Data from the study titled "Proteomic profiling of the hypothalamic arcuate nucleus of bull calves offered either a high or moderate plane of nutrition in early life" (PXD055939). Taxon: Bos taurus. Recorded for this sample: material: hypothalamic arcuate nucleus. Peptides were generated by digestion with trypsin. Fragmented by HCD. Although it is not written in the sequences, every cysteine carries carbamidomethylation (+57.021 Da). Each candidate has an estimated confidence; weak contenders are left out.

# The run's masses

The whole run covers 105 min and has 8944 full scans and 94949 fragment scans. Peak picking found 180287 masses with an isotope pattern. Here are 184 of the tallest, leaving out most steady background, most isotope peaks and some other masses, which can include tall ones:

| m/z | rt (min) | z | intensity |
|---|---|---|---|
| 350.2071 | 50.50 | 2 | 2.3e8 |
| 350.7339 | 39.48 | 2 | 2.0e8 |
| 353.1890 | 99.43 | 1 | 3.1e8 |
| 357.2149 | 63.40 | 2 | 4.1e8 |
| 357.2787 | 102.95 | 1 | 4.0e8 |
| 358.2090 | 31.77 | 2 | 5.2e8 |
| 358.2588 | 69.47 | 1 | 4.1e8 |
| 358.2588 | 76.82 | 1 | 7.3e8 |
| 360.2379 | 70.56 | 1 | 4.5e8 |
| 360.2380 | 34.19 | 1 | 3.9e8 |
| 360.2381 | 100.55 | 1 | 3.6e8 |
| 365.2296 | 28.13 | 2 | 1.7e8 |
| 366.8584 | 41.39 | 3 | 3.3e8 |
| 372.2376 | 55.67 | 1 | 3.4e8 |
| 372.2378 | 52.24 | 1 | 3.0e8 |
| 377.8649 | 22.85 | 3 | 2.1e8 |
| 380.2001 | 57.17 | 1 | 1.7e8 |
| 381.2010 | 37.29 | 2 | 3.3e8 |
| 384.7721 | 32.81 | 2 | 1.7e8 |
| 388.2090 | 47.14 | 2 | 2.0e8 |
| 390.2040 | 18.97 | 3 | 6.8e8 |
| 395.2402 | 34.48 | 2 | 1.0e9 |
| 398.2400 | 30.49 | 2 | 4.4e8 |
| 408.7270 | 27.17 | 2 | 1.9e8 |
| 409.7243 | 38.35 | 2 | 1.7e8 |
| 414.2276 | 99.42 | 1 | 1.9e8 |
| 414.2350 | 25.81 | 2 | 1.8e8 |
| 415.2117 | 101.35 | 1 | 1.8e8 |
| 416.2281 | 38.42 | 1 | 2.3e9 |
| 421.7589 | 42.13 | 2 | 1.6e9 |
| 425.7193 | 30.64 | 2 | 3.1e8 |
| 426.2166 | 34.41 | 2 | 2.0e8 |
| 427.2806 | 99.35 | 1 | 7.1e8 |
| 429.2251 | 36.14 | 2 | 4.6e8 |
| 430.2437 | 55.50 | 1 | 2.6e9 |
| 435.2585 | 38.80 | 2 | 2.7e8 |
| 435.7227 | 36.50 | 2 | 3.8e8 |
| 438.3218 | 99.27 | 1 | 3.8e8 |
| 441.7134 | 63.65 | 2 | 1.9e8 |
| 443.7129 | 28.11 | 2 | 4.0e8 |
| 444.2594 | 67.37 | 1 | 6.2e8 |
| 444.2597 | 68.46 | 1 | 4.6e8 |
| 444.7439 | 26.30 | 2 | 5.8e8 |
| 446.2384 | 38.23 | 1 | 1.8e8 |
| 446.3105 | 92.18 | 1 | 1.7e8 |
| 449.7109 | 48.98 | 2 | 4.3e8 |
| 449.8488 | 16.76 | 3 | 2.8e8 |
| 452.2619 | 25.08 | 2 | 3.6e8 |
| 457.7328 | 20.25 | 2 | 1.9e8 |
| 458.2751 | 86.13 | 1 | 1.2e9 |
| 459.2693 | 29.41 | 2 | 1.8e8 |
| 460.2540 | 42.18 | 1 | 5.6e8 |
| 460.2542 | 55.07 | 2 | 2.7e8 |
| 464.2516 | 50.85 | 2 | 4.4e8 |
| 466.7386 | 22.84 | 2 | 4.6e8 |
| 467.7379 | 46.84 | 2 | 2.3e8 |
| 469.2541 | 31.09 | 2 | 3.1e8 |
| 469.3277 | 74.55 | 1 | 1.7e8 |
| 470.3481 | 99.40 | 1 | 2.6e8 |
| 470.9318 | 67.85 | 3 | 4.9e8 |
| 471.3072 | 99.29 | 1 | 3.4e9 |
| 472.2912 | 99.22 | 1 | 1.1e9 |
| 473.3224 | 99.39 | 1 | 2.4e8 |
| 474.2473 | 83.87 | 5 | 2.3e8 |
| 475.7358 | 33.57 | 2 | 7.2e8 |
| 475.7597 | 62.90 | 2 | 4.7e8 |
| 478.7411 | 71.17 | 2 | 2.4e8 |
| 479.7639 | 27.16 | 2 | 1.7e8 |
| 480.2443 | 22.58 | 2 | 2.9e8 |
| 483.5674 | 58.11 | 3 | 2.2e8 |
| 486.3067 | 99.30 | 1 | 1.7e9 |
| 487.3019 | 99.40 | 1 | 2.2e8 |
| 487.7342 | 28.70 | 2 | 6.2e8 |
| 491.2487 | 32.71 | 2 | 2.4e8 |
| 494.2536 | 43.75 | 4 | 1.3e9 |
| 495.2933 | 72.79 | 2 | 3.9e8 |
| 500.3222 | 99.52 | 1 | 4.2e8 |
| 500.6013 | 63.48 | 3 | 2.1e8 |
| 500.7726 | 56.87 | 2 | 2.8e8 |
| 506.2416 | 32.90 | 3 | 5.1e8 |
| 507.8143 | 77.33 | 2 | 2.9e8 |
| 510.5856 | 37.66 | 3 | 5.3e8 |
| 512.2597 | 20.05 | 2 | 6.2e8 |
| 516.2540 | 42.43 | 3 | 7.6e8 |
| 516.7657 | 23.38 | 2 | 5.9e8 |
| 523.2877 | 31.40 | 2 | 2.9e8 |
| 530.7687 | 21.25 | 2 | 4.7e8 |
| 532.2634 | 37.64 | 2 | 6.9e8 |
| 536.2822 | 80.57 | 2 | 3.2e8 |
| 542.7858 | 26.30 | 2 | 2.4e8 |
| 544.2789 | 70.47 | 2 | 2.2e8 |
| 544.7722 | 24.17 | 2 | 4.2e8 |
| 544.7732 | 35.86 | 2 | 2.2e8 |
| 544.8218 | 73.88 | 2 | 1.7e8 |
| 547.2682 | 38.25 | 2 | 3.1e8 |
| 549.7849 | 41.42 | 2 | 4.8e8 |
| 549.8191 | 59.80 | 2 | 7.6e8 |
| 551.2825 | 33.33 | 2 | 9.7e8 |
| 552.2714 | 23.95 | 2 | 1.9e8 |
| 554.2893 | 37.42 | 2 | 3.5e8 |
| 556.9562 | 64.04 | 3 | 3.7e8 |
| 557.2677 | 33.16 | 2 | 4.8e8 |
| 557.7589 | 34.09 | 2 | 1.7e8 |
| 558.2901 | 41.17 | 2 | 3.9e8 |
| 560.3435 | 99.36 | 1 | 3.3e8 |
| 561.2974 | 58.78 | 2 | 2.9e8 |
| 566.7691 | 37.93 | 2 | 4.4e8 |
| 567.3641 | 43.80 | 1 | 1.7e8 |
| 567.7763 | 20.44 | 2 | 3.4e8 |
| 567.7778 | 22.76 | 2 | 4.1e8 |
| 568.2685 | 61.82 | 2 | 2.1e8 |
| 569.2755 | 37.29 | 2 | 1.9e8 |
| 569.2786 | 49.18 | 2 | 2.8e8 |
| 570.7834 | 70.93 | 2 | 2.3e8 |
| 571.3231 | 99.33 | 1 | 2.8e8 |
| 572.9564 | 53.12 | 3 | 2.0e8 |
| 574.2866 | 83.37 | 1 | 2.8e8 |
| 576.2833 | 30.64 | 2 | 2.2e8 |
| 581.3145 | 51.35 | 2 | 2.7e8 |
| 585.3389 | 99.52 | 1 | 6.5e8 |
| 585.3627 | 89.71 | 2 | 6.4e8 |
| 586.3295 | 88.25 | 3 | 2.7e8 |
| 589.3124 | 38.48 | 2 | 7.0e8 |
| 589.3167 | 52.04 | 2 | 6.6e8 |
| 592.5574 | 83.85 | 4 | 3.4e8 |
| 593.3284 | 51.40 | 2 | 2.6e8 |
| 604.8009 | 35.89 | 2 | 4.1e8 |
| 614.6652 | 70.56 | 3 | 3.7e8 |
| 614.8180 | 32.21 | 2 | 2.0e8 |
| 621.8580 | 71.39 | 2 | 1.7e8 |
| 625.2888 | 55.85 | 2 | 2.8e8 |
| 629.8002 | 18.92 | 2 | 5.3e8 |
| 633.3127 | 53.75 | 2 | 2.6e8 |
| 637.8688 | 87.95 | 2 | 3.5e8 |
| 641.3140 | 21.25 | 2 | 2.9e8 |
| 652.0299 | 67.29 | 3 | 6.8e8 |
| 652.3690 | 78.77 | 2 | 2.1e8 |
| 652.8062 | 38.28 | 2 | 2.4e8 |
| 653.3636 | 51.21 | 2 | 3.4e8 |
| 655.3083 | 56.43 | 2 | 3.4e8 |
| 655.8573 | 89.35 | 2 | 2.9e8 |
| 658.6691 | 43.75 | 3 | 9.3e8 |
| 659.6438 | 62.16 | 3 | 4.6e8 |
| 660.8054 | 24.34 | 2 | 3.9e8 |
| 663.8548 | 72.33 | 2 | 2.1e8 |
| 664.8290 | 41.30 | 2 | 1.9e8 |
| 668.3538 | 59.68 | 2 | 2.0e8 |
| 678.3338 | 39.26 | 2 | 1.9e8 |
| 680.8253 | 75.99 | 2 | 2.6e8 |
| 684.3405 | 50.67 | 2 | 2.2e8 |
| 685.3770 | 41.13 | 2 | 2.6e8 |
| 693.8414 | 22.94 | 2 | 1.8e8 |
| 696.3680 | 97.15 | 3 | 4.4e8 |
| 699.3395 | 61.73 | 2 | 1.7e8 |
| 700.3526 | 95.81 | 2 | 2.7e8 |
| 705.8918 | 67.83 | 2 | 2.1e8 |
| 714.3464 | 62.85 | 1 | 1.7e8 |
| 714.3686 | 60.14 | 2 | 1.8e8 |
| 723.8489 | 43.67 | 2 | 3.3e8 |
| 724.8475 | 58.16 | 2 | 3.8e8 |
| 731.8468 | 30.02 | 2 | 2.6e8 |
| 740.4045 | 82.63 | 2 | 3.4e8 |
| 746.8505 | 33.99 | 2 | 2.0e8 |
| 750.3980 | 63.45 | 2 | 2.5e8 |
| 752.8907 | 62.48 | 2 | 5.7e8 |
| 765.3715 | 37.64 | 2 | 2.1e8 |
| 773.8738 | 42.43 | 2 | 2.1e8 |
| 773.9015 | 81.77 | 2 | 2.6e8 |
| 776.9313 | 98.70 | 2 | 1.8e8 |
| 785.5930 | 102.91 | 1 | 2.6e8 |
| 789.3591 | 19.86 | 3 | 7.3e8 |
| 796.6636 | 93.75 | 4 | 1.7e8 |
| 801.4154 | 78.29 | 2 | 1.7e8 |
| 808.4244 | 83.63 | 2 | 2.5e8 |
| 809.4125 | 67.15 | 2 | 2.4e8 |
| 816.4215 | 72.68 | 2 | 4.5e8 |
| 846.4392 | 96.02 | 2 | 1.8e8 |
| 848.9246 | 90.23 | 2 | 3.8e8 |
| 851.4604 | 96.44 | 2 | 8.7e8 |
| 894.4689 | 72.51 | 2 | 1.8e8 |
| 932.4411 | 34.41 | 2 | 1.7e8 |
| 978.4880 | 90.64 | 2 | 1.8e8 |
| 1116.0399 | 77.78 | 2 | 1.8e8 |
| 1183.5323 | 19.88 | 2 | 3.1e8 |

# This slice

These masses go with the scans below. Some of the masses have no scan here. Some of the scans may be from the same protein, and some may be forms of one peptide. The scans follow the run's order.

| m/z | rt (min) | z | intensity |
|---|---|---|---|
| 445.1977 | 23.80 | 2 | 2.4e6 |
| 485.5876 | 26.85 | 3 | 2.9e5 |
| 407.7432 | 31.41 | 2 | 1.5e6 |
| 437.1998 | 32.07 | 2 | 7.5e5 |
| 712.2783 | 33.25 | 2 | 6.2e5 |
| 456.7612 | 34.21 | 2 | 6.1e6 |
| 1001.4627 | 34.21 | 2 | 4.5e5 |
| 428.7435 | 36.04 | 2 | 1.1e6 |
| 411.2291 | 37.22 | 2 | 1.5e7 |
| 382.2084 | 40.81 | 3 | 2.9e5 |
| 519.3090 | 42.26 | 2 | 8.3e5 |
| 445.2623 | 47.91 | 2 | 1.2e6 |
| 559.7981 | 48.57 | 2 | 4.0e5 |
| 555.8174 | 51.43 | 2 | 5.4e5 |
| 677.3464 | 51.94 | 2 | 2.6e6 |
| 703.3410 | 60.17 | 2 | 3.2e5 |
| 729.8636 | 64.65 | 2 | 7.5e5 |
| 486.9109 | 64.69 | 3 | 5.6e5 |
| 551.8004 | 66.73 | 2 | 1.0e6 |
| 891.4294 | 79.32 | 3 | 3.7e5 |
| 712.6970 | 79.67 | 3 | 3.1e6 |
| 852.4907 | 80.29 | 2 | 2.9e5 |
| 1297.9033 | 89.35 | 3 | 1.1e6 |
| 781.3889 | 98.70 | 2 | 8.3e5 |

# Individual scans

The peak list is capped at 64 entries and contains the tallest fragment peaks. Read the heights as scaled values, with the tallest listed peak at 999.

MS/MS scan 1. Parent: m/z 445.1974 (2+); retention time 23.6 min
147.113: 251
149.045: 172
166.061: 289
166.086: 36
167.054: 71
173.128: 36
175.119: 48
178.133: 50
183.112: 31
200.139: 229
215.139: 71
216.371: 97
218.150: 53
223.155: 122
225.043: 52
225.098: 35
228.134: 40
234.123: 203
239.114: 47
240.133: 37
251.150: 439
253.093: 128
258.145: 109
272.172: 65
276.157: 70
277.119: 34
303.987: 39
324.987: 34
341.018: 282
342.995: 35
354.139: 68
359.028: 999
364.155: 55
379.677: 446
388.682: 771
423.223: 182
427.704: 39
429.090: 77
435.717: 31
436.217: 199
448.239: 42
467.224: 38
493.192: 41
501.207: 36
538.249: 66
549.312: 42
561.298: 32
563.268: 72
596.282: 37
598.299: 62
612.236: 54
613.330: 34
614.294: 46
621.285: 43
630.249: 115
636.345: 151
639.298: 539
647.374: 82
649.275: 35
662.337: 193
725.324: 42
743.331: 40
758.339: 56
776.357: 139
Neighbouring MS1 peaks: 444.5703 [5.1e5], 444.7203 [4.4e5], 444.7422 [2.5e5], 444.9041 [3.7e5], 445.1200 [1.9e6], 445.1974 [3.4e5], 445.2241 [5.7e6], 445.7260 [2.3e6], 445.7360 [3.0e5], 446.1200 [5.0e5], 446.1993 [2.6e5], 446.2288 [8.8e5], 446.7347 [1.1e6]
Peptide candidates:
#1 GSM[+15.9949]YYPR 90%
Source protein: Ganglioside-induced differentiation-associated protein 1 (GDAP1, A6QQZ0)
Marked peaks:
y1: 175.119
y2: 272.172
y4: 598.299
Likely co-fragmented peptide: IHTDFEK, charge 2, m/z 445.22; its peaks: y1 147.113, b2 251.150, y2 276.157, y3 423.223, b4 467.224, y4 538.249, b5 614.294, y5 639.298, b6 743.331, y6 776.357

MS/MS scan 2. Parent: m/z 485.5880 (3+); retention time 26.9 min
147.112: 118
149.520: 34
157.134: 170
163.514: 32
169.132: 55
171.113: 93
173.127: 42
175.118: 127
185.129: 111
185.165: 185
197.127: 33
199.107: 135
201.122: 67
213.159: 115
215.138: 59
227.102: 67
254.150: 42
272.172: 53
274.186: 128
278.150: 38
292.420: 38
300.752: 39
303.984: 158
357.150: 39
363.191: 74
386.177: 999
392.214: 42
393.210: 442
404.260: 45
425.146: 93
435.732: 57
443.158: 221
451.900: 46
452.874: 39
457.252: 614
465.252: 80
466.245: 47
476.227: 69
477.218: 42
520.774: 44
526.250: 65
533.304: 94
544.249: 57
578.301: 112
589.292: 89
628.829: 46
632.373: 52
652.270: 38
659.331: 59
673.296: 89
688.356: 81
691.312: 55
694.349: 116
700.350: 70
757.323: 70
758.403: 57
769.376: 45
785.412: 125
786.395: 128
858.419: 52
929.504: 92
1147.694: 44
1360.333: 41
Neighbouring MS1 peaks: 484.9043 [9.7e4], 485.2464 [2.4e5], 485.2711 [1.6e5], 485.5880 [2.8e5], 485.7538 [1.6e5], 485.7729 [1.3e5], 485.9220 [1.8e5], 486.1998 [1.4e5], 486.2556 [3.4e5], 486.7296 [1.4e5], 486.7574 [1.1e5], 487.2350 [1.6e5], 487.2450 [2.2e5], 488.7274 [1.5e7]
Peptide candidates:
#1 TPTPEPAEVETRK 99%
Source protein: Nuclear receptor-binding protein (NRBP1, A0AAA9S957)
Marked peaks:
y1: 147.112
a2: 171.113
b2: 199.107
y3: 404.260
y8^2: 465.252
y9-H2O^2: 520.774
b5: 526.250
y4: 533.304
y10^2: 578.301
y11^2: 628.829
y5: 632.373
b7: 694.349
y8: 929.504

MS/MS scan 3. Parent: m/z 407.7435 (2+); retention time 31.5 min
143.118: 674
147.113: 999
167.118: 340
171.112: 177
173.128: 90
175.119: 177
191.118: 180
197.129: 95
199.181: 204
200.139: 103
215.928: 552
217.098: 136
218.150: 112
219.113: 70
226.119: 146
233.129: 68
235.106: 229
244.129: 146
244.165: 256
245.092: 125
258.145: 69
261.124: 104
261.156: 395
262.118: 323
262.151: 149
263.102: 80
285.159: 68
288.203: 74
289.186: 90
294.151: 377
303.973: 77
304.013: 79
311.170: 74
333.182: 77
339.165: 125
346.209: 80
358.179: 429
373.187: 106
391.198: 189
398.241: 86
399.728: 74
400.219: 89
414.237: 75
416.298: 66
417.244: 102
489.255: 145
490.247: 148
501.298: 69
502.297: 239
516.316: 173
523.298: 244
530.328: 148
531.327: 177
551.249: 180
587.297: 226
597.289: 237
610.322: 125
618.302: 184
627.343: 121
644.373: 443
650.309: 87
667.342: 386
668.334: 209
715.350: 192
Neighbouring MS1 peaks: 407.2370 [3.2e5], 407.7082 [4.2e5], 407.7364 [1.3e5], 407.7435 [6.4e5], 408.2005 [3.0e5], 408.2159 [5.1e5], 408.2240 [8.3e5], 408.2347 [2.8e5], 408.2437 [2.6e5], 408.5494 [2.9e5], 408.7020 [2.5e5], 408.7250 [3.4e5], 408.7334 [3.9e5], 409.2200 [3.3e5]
Peptide candidates:
#1 GLNIQAAK 99%
Source protein: Actin-related protein 10 (ACTR10, Q3ZBD2)
Marked peaks:
a2: 143.118
y1: 147.113
b2: 171.112
y2-H2O: 200.139
y2: 218.150
b3: 285.159
y3: 289.186
b4: 398.241
y4-NH3: 400.219
y4: 417.244
y5: 530.328
y6-NH3: 627.343
y6: 644.373

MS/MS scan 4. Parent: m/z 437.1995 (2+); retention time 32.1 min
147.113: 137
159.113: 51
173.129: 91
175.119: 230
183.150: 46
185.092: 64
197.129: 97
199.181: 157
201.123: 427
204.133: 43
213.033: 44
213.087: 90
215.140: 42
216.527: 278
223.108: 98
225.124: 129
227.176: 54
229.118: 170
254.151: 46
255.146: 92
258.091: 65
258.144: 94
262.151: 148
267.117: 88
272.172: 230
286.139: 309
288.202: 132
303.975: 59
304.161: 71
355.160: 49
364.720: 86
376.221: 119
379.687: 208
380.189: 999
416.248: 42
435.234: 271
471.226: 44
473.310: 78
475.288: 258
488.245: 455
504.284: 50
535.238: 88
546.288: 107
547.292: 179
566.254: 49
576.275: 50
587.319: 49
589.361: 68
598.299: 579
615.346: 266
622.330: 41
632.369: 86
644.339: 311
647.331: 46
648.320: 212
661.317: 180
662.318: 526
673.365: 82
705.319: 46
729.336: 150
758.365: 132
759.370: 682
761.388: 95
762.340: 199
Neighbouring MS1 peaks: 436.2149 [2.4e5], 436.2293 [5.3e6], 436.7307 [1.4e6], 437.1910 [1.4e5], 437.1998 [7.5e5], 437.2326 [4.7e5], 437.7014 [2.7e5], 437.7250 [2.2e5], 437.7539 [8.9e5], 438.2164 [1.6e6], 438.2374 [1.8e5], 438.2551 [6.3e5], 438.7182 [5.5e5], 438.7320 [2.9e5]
Relative to scan 1, the neutral mass is about 16.00 Da lighter. The peaks in common include that scan's y1, y2 and y4.
Peptide candidates:
#1 GSMYYPR 99%
Source protein: Ganglioside-induced differentiation-associated protein 1 (GDAP1, A6QQZ0)
Marked peaks:
y1: 175.119
y2-NH3: 255.146
b3-H2O: 258.091
y2: 272.172
y3: 435.234
y4: 598.299
y5: 729.336

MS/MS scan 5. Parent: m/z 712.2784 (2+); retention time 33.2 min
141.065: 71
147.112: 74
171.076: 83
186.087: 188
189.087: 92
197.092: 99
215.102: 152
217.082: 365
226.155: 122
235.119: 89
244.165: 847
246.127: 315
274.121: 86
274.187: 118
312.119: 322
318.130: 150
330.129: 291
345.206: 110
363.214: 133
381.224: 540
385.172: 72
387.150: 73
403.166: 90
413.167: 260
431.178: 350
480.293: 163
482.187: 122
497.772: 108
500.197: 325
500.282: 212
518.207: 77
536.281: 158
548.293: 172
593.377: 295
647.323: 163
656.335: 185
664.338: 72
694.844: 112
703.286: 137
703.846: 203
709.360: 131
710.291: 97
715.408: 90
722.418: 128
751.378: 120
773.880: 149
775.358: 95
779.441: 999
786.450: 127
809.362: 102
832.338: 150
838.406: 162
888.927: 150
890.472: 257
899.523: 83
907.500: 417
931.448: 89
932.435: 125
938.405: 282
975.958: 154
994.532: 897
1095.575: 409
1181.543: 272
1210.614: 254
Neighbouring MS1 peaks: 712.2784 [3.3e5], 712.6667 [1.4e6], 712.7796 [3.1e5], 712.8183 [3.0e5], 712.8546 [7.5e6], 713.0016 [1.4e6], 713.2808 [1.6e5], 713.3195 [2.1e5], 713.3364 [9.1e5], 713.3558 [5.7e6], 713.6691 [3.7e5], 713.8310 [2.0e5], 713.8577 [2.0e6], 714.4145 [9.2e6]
Peptide candidates: not identified

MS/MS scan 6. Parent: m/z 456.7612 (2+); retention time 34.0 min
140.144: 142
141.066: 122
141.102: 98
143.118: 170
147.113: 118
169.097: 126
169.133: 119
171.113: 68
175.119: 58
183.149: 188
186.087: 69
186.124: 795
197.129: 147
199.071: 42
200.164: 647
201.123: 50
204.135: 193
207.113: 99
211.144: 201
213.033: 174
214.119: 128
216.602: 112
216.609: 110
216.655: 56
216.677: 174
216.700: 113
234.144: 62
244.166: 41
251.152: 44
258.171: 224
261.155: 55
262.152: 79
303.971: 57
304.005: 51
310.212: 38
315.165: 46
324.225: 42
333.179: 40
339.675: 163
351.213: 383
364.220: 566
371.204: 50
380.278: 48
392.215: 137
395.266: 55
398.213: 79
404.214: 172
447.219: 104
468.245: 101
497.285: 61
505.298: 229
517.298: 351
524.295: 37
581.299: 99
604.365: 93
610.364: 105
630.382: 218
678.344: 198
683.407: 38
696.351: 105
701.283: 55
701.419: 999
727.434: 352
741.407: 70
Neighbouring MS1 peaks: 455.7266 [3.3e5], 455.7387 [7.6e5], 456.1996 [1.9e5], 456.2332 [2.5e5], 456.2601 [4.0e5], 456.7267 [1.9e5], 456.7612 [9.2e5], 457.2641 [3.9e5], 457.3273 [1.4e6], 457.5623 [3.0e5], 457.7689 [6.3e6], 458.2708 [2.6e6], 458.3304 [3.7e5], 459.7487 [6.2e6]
Peptide candidates:
#1 GGAPLIAEGK 99%
Source protein: Ganglioside-induced differentiation-associated protein 1 (GDAP1, A6QQZ0)
Marked peaks:
y1: 147.113
b3: 186.087
y2-H2O: 186.124
y2: 204.135
y3-H2O: 315.165
y3: 333.179
y7^2: 364.220
APLI internal: 395.266
y4: 404.214
y5: 517.298
y6: 630.382
y7: 727.434

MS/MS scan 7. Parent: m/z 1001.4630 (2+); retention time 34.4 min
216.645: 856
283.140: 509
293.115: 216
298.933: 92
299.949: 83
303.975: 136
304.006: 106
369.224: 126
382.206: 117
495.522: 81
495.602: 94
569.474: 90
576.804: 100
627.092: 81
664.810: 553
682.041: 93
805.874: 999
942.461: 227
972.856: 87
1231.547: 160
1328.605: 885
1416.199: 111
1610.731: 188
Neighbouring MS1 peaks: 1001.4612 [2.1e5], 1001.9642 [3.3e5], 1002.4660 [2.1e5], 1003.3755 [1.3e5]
Peptide candidates:
#1 EYVPGQPPSSQSSDSSPPR 90%
Source protein: Bifunctional glutamate/proline--tRNA ligase (EPRS1, A0AAA9TMZ2)
Marked peaks:
PGQ internal: 283.140
b2: 293.115
y3: 369.224
VPGQ internal: 382.206
y13^2: 664.810
y16^2: 805.874
y12: 1231.547
y13: 1328.605
y16: 1610.731

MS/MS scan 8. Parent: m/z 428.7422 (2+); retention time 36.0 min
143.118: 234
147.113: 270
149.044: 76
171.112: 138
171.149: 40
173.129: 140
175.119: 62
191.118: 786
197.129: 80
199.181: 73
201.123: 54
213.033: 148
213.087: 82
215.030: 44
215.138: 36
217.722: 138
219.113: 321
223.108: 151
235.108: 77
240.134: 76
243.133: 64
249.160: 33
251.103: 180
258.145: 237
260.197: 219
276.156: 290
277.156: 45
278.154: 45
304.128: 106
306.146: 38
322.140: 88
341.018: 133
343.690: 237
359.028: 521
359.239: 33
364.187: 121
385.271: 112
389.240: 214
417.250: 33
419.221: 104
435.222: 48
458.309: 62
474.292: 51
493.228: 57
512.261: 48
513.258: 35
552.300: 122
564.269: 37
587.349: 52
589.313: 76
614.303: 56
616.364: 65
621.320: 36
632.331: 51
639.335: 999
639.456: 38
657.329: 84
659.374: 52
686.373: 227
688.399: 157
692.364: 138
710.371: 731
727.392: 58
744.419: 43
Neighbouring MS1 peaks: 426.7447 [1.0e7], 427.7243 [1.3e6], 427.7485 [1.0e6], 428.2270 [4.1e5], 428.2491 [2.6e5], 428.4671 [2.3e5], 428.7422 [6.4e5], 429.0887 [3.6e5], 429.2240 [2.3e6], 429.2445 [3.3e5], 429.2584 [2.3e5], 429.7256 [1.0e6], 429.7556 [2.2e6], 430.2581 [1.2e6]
Peptide candidates:
#1 VAPDVDLK 99%
Source protein: N-acyl-aliphatic-L-amino acid amidohydrolase (ACY1, F6REA4)
Marked peaks:
a2: 143.118
y1: 147.113
b2: 171.112
y2: 260.197
y6^2: 343.690
y4: 474.292
y5: 589.313
y6: 686.373
b7-H2O: 692.364
b7: 710.371
Likely co-fragmented peptide: FASYIEK, charge 2, m/z 429.22; its peaks: b2 219.113, y2 276.156, b3 306.146, y3 389.240, y4 552.300, y5 639.335

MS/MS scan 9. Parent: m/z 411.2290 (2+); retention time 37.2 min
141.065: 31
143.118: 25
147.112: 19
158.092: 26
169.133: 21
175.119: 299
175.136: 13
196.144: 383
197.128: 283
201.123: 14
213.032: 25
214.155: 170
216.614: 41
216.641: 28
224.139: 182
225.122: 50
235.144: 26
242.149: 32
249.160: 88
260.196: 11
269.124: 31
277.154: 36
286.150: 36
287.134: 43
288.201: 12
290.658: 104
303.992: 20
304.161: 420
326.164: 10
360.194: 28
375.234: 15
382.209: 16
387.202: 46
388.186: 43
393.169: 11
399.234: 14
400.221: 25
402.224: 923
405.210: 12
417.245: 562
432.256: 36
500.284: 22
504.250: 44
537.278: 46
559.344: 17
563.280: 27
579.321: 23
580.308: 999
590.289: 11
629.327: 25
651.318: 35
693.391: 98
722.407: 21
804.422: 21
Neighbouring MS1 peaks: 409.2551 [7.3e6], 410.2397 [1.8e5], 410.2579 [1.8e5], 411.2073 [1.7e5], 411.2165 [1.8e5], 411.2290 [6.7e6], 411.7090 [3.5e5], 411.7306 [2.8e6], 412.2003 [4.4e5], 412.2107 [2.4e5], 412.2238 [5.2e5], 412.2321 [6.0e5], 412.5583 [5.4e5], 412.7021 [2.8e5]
Peptide candidates:
#1 VPYSSLR 70%
Source protein: Protein capicua homolog (CIC, G3MX46), if the peptide is right
Marked peaks:
y1-NH3: 158.092
a2: 169.133
y1: 175.119
b2: 197.128
y2: 288.201
y5-H2O^2: 304.161
b3: 360.194
y3: 375.234
prec-H2O^2: 402.224
b6-H2O: 629.327

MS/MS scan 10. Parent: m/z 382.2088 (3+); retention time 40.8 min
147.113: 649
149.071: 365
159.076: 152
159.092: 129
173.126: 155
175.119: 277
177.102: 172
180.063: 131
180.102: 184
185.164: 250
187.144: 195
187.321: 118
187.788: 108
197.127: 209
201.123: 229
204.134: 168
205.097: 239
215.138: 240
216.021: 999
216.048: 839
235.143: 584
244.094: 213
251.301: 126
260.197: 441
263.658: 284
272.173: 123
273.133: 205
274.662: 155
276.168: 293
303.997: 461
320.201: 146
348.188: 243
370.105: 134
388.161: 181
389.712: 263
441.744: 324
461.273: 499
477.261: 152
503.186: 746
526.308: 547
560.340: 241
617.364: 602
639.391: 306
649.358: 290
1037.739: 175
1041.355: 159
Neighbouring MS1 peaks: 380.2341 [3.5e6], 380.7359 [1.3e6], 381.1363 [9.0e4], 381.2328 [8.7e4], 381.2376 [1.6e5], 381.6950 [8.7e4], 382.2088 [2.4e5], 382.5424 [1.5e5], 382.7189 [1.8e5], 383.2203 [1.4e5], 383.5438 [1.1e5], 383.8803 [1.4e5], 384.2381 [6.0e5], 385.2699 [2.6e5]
Peptide candidates:
#1 YVNELHLTR 99%
Source protein: Mast/stem cell growth factor receptor Kit (KIT, P43481)
Marked peaks:
y1: 175.119
a2: 235.143
y4^2: 263.658
y2: 276.168
y5^2: 320.201
y7^2: 441.744
y4: 526.308
y5: 639.391

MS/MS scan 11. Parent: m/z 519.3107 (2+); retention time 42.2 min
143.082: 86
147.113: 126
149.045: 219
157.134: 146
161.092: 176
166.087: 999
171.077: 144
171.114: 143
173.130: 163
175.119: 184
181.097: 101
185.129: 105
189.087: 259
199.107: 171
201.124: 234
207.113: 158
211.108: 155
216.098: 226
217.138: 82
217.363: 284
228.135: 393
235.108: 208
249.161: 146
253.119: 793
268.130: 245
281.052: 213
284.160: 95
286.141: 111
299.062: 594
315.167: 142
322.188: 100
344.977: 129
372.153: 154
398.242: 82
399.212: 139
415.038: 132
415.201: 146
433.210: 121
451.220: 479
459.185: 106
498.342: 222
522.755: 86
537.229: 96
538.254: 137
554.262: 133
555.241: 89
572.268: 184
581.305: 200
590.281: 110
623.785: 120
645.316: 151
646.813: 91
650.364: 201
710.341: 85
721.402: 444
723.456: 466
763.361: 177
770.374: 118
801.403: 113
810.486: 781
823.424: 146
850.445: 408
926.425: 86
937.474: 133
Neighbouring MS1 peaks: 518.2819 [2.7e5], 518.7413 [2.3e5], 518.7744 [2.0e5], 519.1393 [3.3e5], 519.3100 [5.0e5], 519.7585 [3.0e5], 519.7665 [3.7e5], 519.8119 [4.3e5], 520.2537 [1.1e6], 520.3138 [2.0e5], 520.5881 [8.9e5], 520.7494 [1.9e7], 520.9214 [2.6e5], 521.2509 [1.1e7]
Peptide candidates:
#1 VQSPQPLLR 50%
Source protein: Prenylcysteine oxidase 1-like (PCYOX1L, Q0P5H1), if the peptide is right
Marked peaks:
y1: 175.119
b2-NH3: 211.108
b2: 228.135
b3: 315.167
y4: 498.342
y6: 723.456
y7: 810.486

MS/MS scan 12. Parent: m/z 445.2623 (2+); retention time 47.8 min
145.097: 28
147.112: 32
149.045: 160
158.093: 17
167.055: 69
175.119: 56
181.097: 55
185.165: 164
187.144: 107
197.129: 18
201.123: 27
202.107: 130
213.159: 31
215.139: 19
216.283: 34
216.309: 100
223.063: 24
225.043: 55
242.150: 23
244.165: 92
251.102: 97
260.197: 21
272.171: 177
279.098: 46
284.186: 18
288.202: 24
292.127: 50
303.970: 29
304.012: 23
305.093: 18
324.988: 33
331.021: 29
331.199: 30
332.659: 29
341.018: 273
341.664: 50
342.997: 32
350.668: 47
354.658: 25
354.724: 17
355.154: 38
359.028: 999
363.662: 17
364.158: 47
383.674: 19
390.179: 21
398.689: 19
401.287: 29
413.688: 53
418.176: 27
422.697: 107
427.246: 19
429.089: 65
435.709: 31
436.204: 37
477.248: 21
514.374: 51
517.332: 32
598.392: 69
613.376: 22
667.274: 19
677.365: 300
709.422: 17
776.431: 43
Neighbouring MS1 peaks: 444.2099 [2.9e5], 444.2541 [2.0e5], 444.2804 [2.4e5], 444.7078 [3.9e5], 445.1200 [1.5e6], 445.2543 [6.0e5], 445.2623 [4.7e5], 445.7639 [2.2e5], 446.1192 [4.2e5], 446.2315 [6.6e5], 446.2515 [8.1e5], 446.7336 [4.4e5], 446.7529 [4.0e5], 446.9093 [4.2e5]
Peptide candidates:
#1 LVCSGLLK 80%
#2 LVMNATLK 10%
Source protein: Prenylcysteine oxidase 1-like (PCYOX1L, Q0P5H1), if the peptide is right
Marked peaks, assuming the first:
y1: 147.112
a2: 185.165
b2: 213.159
y2: 260.197
y5: 517.332
y6: 677.365
y7: 776.431

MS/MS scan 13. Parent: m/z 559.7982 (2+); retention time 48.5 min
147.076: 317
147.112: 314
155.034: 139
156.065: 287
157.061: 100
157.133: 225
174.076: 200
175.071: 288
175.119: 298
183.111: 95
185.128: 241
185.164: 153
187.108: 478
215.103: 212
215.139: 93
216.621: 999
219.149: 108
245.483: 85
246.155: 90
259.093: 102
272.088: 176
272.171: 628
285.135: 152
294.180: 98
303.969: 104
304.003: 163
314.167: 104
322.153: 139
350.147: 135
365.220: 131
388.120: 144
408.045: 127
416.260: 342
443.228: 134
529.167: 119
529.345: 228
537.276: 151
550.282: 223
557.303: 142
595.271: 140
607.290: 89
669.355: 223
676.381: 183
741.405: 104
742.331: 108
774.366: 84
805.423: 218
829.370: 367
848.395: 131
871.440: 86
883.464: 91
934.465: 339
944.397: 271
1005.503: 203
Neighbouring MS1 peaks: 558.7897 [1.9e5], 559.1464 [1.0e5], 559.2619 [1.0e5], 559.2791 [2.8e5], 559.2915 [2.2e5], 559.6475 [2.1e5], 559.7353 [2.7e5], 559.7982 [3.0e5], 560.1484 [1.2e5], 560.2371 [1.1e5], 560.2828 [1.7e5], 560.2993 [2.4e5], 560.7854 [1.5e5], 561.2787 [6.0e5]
Peptide candidates:
#1 LAEEM[+15.9949]LGLAR 99%
Source protein: Vesicle transport protein USE1 (USE1, F6QDZ3)
Marked peaks:
a2: 157.133
y1: 175.119
b2: 185.128
y2: 246.155
b3: 314.167
y4: 416.260
y5: 529.345
y6: 676.381
y7: 805.423
y8: 934.465
y9: 1005.503
Likely co-fragmented peptide: SSDSFDDAFK, charge 2, m/z 559.74; its peaks: y1 147.112, b2 175.071, y2 294.180, y3 365.220, y5 595.271, y7 829.370, y8 944.397

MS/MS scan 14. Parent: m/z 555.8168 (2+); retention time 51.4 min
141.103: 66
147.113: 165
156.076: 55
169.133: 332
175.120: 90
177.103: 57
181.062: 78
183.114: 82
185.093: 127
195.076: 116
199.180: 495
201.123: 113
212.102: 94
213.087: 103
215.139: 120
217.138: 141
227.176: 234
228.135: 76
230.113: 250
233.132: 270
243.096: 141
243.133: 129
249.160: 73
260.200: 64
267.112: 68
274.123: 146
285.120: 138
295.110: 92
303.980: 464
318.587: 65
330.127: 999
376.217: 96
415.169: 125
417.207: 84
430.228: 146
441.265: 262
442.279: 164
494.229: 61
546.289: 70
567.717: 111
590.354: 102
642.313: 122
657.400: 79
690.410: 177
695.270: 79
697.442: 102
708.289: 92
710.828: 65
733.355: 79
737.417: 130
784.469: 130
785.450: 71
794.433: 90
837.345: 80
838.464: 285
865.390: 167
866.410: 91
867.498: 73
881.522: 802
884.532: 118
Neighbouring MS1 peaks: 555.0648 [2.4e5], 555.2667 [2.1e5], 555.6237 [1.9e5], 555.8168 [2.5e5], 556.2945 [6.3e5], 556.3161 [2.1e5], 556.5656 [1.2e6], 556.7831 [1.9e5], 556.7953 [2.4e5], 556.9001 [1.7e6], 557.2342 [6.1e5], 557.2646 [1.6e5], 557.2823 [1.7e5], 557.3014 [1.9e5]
Peptide candidates:
#1 TQPSAALPGLR 99%
Source protein: CKLF like MARVEL transmembrane domain containing 3 (CMTM3, A0A3Q1MQY9)
Marked peaks:
y1: 175.120
b2-H2O: 212.102
b2-NH3: 213.087
b2: 230.113
y9^2: 441.265
y4: 442.279
y7: 697.442
y8: 784.469
y9: 881.522

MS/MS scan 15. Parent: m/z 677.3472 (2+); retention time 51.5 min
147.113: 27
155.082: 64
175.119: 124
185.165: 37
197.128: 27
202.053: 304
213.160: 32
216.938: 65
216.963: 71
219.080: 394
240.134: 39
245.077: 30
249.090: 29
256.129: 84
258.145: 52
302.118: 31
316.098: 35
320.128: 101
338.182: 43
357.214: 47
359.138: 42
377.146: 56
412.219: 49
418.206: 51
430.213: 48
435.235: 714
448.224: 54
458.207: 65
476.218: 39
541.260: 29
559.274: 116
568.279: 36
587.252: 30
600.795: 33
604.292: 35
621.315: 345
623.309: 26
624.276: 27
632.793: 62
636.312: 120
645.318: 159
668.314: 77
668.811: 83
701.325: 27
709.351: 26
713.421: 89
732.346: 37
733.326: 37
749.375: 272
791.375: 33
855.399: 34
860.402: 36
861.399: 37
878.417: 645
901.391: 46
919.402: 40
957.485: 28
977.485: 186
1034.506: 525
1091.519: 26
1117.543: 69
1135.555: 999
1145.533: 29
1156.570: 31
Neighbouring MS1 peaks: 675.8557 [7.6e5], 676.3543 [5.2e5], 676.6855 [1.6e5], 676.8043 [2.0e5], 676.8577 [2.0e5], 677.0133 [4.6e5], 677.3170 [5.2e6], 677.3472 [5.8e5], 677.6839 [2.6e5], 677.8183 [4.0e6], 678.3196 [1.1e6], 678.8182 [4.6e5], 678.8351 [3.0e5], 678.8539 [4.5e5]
Peptide candidates:
#1 TVHPNSPSVPYR 90%
Source protein: Histone deacetylase (HDAC7, A0A3Q1MDB6)
Marked peaks:
y1: 175.119
b3: 338.182
y3-NH3: 418.206
b4: 435.235
y10-H2O^2: 568.279
b6: 636.312
y10-H2O: 1135.555

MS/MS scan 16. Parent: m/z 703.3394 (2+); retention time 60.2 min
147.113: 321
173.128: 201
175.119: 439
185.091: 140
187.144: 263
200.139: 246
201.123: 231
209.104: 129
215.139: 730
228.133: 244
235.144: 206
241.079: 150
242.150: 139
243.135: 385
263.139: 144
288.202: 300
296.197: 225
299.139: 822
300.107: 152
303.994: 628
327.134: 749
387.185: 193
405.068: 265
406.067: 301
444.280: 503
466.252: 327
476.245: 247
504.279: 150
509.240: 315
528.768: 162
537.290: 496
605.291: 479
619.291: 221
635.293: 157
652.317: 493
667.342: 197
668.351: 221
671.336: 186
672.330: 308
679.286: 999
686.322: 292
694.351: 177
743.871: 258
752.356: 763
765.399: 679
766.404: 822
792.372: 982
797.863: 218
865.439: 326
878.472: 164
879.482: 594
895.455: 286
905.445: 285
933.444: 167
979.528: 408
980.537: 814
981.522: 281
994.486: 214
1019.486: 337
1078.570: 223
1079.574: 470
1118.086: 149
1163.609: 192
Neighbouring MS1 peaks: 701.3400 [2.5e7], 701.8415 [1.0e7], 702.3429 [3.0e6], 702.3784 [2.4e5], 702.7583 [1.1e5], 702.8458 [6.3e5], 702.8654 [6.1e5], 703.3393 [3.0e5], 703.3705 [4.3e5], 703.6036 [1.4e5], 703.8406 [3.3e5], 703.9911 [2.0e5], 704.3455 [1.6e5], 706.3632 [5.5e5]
Peptide candidates:
#1 GDITNLISECQR 90%
Source protein: Renalase, FAD dependent amine oxidase (RNLS, A0AAA9RSY3)
Marked peaks:
y1: 175.119
b4: 387.185
y5: 679.286
y6: 792.372
y7: 905.445
y8: 1019.486

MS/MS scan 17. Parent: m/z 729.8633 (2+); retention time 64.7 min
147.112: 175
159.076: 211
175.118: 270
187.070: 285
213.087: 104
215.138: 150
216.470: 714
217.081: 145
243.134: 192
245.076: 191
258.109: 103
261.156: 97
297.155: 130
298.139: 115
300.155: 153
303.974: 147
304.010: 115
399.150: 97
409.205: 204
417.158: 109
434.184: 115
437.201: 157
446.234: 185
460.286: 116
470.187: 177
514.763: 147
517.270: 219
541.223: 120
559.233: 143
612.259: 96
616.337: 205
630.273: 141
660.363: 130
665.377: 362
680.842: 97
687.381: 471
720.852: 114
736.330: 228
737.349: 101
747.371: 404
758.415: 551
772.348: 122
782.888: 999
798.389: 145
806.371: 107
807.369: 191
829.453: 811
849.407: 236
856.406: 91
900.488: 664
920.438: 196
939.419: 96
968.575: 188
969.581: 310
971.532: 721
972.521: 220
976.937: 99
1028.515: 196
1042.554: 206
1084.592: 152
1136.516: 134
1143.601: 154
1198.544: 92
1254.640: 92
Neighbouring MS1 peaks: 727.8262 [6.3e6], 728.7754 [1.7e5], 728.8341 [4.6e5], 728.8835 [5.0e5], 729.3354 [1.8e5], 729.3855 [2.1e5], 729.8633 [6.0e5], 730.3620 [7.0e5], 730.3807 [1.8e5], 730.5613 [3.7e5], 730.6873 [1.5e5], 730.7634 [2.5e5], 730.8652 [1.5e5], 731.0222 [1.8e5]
Peptide candidates:
#1 DAETAAAAAAVAAAER 99%
Source protein: Stum, mechanosensory transduction mediator homolog (STUM, F6S076)
Marked peaks:
a2: 159.076
y1: 175.118
b2: 187.070
b4-H2O: 399.150
b4: 417.158
y4: 446.234
b5-H2O: 470.187
y5: 517.270
b6-H2O: 541.223
b6: 559.233
b7-H2O: 612.259
y6: 616.337
b7: 630.273
y7: 687.381
prec-H2O^2: 720.852
y8: 758.415
b9: 772.348
y9: 829.453
y10: 900.488
y11: 971.532
y12: 1042.554
y13: 1143.601
y14-H2O: 1254.640

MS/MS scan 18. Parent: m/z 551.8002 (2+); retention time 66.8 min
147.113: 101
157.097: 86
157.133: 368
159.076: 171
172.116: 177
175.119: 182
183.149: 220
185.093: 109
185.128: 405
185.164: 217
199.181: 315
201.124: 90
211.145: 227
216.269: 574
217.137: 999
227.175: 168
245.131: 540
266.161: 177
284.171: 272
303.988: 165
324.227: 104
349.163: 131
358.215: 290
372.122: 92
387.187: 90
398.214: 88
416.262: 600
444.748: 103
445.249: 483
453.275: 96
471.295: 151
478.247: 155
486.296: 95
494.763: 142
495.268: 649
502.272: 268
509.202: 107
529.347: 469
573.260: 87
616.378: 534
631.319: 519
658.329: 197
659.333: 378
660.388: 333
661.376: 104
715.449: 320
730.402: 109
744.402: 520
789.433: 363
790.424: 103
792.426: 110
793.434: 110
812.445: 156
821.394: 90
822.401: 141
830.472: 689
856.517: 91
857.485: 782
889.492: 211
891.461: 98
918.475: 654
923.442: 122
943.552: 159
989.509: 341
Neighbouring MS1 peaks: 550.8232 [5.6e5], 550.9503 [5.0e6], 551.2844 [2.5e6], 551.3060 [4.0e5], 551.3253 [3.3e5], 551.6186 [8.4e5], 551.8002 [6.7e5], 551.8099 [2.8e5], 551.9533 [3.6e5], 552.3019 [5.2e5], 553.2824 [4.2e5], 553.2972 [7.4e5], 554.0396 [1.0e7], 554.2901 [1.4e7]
Relative to scan 13, the neutral mass is about 16.00 Da lighter. Shared peaks include that scan's b2, y1, y4 and y5. Moved by the same mass: that scan's y6 to 660.388, y7 to 789.433, y8 to 918.475, y9 to 989.509.
Peptide candidates:
#1 LAEEMLGLAR 99%
Source protein: Vesicle transport protein USE1 (USE1, F6QDZ3)
Marked peaks:
a2: 157.133
y1: 175.119
b2: 185.128
y4: 416.262
y5: 529.347
y6: 660.388
y7: 789.433
y8: 918.475
y9: 989.509
Likely co-fragmented peptide: MILLEVNNR, charge 2, m/z 551.31; its peaks: b2 245.131, b3 358.215, y4 502.272, y5 631.319, y6 744.402, y7 857.485

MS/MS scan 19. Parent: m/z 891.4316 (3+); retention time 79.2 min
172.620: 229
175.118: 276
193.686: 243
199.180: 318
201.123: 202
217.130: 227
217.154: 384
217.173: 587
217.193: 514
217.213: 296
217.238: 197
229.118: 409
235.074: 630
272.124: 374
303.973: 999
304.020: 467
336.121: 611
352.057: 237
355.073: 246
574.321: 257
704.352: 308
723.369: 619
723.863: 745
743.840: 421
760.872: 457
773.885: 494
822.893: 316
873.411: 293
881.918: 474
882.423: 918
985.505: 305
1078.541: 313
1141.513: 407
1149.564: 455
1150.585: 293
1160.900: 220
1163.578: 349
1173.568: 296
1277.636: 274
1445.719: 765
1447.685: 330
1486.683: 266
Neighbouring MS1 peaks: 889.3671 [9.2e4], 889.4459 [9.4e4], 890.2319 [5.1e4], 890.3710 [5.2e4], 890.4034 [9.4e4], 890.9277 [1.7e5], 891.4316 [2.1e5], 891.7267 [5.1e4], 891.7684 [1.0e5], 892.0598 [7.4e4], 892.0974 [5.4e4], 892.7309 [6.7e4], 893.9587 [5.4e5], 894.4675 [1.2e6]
Peptide candidates: no confident match
Several fragments fit a peptide of similar m/z: SM[+15.9949]TPAQADLEFLENAK, charge 2, m/z 890.93; its peaks: b2 235.074, b3 336.121, y5 574.321, y9 1078.541, y11 1277.636, y13 1445.719

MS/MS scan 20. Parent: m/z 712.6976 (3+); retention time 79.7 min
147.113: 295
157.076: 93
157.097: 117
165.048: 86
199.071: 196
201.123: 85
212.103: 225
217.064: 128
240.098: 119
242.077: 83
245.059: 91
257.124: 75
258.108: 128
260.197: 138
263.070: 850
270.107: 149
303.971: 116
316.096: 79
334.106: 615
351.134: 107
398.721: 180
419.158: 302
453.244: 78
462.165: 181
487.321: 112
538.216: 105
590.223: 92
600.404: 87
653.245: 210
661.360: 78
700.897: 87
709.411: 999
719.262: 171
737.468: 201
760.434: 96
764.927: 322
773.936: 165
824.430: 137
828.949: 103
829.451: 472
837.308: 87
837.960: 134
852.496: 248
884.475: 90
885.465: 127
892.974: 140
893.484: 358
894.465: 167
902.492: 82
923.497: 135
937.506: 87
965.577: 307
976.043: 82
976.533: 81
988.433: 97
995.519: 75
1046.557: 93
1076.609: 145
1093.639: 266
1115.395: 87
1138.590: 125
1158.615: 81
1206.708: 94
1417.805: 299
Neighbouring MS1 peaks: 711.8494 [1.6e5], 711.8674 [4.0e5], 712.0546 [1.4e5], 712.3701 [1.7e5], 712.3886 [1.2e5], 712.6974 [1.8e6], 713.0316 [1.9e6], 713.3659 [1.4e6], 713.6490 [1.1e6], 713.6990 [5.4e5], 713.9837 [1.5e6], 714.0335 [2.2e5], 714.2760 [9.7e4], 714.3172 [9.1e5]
Peptide candidates:
#1 M[+15.9949]DAQQEPNIQLDHLNLLK 99%
Source protein: Nucleobindin-1 (NUCB1, Q0P569)
Marked peaks:
y1: 147.113
b2-CH4SO: 199.071
PN internal: 212.103
QE-H2O internal: 240.098
b2-H2O: 245.059
QQ internal: 257.124
QE internal: 258.108
y2: 260.197
b2: 263.070
b3-CH4SO: 270.107
b3-H2O: 316.096
b3: 334.106
PNIQ internal: 453.244
b4: 462.165
y4: 487.321
b5: 590.223
y5: 600.404
y12-NH3^2: 700.897
y12^2: 709.411
b6: 719.262
y6: 737.468
y13-H2O^2: 764.927
y13^2: 773.936
y14-H2O^2: 828.949
y14-NH3^2: 829.451
y14^2: 837.960
y7: 852.496
y15-H2O^2: 892.974
y15-NH3^2: 893.484
y16^2: 937.506
y8: 965.577
y9-NH3: 1076.609
y9: 1093.639
y10: 1206.708
y12: 1417.805

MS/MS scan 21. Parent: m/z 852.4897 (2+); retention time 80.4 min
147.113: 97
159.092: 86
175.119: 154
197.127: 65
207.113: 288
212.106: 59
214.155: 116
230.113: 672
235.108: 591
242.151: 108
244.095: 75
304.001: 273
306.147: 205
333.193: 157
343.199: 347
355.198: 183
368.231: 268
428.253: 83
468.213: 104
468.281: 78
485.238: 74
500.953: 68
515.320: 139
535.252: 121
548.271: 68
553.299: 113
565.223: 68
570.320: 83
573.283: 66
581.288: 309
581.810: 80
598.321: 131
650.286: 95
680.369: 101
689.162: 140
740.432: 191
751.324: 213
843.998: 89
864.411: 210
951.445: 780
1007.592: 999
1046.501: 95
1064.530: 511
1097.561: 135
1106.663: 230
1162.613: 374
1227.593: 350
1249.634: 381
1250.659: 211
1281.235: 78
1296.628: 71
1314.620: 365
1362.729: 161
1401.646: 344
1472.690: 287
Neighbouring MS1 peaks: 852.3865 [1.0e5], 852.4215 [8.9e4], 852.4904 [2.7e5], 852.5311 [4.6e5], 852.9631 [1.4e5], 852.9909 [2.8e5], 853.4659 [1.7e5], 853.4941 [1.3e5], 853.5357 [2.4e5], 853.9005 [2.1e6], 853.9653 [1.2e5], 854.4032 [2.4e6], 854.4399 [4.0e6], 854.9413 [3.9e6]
Peptide candidates:
#1 QLENIVPGLPQPVATK 90%
Source protein: Renalase, FAD dependent amine oxidase (RNLS, A0AAA9RSY3)
Marked peaks:
y1: 147.113
a2: 214.155
b2: 242.151
a3: 343.199
b4-NH3: 468.213
b4: 485.238
y5: 515.320
b5: 598.321
b6-NH3: 680.369
y7: 740.432
y10: 1007.592
y11: 1106.663

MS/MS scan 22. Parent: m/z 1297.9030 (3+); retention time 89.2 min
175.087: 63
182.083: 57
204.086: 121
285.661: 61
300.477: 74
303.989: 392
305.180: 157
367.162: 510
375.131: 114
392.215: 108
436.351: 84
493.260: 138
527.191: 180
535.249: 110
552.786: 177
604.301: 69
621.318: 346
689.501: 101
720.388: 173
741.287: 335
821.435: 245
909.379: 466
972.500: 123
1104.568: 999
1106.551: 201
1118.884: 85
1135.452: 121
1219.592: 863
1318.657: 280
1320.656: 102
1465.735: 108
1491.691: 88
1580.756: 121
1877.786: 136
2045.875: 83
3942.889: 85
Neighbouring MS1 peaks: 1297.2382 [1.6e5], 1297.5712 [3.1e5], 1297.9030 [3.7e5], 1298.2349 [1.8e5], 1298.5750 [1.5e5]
Peptide candidates:
#1 VDCPPGDPAPESGEGLDATEADEDFVDPWTVQTSSAK via the M+2 peak 90%
Source protein: Tryptophan--tRNA ligase, cytoplasmic (WARS1, P17248)
Marked peaks:
y3: 305.180
PPGD internal: 367.162
b3: 375.131
y4: 392.215
y5: 493.260
PPGDPA internal: 535.249
y10^2: 552.786
y6: 621.318
y7: 720.388
b7: 741.287
y8: 821.435
b9: 909.379
y10: 1104.568
y11: 1219.592
y12: 1318.657
y13: 1465.735
y14: 1580.756

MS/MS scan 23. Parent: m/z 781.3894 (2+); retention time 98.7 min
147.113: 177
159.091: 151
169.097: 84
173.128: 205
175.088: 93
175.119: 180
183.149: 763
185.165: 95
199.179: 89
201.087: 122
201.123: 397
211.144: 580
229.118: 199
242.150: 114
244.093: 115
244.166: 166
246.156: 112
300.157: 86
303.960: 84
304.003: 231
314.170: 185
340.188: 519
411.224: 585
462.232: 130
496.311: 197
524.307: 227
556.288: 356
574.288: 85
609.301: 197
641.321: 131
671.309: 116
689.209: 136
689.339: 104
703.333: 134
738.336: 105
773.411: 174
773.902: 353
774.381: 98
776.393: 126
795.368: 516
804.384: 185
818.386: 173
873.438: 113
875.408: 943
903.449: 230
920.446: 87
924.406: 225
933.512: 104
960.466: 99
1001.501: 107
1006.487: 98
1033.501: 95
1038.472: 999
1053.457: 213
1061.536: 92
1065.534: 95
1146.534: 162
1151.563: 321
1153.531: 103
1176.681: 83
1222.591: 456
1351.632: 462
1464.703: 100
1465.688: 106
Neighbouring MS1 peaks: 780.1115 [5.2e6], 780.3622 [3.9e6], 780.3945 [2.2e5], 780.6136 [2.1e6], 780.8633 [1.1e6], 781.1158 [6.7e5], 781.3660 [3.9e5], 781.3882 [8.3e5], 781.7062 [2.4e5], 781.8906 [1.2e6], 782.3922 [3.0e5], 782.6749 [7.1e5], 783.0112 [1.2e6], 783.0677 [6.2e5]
Peptide candidates:
#1 PLEALYGFDYFAR 99%
Source protein: Biphenyl hydrolase like (BPHL, F1MFG7)
Marked peaks:
y1: 175.119
a2: 183.149
EA internal: 201.087
b2: 211.144
y2: 246.156
LEA internal: 314.170
b3: 340.188
b4: 411.224
a5: 496.311
b5: 524.307
y4: 556.288
y5: 671.309
y6: 818.386
y7: 875.408
b9: 1006.487
y8: 1038.472
y9: 1151.563
y10: 1222.591
y11: 1351.632
y12: 1464.703

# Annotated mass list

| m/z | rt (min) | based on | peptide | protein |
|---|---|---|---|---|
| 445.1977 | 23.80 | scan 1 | GSM[+15.9949]YYPR | GDAP1 |
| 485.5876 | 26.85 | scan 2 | TPTPEPAEVETRK | NRBP1 |
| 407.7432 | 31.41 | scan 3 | GLNIQAAK | ACTR10 |
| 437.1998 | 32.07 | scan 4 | GSMYYPR | GDAP1 |
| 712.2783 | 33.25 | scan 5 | unknown | - |
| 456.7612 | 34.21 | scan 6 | GGAPLIAEGK | GDAP1 |
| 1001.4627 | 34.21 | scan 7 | EYVPGQPPSSQSSDSSPPR | EPRS1 |
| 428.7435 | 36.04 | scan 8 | VAPDVDLK | ACY1 |
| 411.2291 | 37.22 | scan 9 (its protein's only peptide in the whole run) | VPYSSLR (uncertain) | CIC, if the peptide is right (rests on one peptide) |
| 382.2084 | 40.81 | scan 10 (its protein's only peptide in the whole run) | YVNELHLTR | KIT (rests on one peptide) |
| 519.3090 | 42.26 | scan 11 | VQSPQPLLR (uncertain) | PCYOX1L, if the peptide is right |
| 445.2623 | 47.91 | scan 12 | LVCSGLLK (uncertain) | PCYOX1L, if the peptide is right |
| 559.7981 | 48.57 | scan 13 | LAEEM[+15.9949]LGLAR | USE1 |
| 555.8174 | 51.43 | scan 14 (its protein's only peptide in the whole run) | TQPSAALPGLR | CMTM3 (rests on one peptide) |
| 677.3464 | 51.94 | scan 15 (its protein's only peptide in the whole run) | TVHPNSPSVPYR | HDAC7 (rests on one peptide) |
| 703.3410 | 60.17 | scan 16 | GDITNLISECQR | RNLS |
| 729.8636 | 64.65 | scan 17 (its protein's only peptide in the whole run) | DAETAAAAAAVAAAER | STUM (rests on one peptide) |
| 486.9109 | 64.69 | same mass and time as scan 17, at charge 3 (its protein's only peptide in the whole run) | DAETAAAAAAVAAAER | STUM (rests on one peptide) |
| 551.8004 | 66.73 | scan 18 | LAEEMLGLAR | USE1 |
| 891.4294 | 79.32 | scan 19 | unknown | - |
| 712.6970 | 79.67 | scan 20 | M[+15.9949]DAQQEPNIQLDHLNLLK | NUCB1 |
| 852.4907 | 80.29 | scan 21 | QLENIVPGLPQPVATK | RNLS |
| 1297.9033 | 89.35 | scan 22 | VDCPPGDPAPESGEGLDATEADEDFVDPWTVQTSSAK via the M+2 peak | WARS1 |
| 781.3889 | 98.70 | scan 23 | PLEALYGFDYFAR | BPHL |

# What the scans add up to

- Scans 1, 4 and 6: 2 peptides of Ganglioside-induced differentiation-associated protein 1 (GDAP1, A6QQZ0). These scans cover residues 10-19 and 114-120 of its 358 residues.
- Scans 16 and 21: 2 peptides of Renalase, FAD dependent amine oxidase (RNLS, A0AAA9RSY3). These scans cover residues 237-248 and 335-350 of its 408 residues.